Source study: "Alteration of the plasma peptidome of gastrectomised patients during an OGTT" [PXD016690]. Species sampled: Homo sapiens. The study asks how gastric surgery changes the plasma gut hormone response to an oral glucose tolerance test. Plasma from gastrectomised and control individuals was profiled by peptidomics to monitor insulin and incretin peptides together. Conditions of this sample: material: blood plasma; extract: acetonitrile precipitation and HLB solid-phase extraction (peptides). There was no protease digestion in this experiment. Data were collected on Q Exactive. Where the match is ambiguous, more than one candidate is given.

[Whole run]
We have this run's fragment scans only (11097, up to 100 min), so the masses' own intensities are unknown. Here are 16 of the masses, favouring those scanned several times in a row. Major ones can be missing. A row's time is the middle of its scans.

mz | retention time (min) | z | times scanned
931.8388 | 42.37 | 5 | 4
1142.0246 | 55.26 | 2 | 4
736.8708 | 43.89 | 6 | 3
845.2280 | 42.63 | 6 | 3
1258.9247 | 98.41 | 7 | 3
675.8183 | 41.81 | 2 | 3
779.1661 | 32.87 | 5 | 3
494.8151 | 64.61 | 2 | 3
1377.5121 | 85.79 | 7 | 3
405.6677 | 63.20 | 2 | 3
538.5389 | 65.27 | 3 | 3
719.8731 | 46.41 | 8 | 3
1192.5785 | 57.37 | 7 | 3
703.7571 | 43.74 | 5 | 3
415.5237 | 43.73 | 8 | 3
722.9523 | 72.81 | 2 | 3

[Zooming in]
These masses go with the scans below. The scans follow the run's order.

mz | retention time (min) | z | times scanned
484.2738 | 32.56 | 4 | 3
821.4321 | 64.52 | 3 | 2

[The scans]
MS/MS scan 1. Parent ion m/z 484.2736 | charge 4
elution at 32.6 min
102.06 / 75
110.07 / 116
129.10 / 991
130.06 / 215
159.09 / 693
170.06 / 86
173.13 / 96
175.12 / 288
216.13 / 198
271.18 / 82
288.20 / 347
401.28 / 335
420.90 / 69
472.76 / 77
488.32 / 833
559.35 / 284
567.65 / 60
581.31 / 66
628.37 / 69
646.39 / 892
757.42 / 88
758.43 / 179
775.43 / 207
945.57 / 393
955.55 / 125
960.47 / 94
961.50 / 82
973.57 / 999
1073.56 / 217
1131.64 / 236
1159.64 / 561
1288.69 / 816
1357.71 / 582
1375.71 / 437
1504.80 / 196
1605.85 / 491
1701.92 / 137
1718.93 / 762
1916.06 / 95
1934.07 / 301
Likeliest peptide: SKITHRIHWESASLLR
Conf.: 0.99
Other possibilities: none close
Fragment matches:
102.06,immonium E
110.07,immonium H
159.09,immonium W
175.12,y1
216.13,b2
271.18,y2-NH3
288.20,y2
401.28,y3
488.32,y4
559.35,y5
628.37,y6-H2O
646.39,y6
757.42,y7-H2O
775.43,y7
945.57,a8
955.55,b8-H2O
961.50,y8
973.57,b8
1131.64,a9
1159.64,b9
1288.69,b10
1357.71,b11-H2O
1375.71,b11
1504.80,y12
1605.85,y13
1701.92,y14-NH3
1718.93,y14
1934.07,p

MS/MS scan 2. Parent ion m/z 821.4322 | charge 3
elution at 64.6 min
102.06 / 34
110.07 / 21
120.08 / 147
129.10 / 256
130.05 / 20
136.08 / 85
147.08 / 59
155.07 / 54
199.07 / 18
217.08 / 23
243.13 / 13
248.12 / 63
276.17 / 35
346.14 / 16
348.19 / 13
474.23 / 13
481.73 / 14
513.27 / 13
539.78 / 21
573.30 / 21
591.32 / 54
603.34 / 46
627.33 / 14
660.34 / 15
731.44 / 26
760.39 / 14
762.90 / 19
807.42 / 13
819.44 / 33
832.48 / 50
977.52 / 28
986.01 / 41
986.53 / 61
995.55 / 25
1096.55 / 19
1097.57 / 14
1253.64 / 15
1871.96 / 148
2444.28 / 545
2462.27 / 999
Likeliest peptide: ESFKVSFLSALEEYTKKLNTQ
Conf.: 0.99
Other possibilities: none close
Fragment matches:
102.06,a1
120.08,immonium F
130.05,y1-NH3
136.08,immonium Y
147.08,y1
199.07,b2-H2O
217.08,b2
248.12,y2
346.14,b3-H2O
348.19,int. SFL
474.23,b4-H2O
513.27,b9++
539.78,b10-H2O++
573.30,b5-H2O
591.32,b5
603.34,y5
627.33,y10++
660.34,b6-H2O
731.44,y6
762.90,y13++
807.42,b7-H2O
819.44,y14++
832.48,y7
977.52,y8-H2O
986.01,y17++
995.55,y8
1096.55,b10
1253.64,y10
1871.96,y16
2462.27,p

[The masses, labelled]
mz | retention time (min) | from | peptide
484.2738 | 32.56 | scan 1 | SKITHRIHWESASLLR
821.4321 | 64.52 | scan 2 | ESFKVSFLSALEEYTKKLNTQ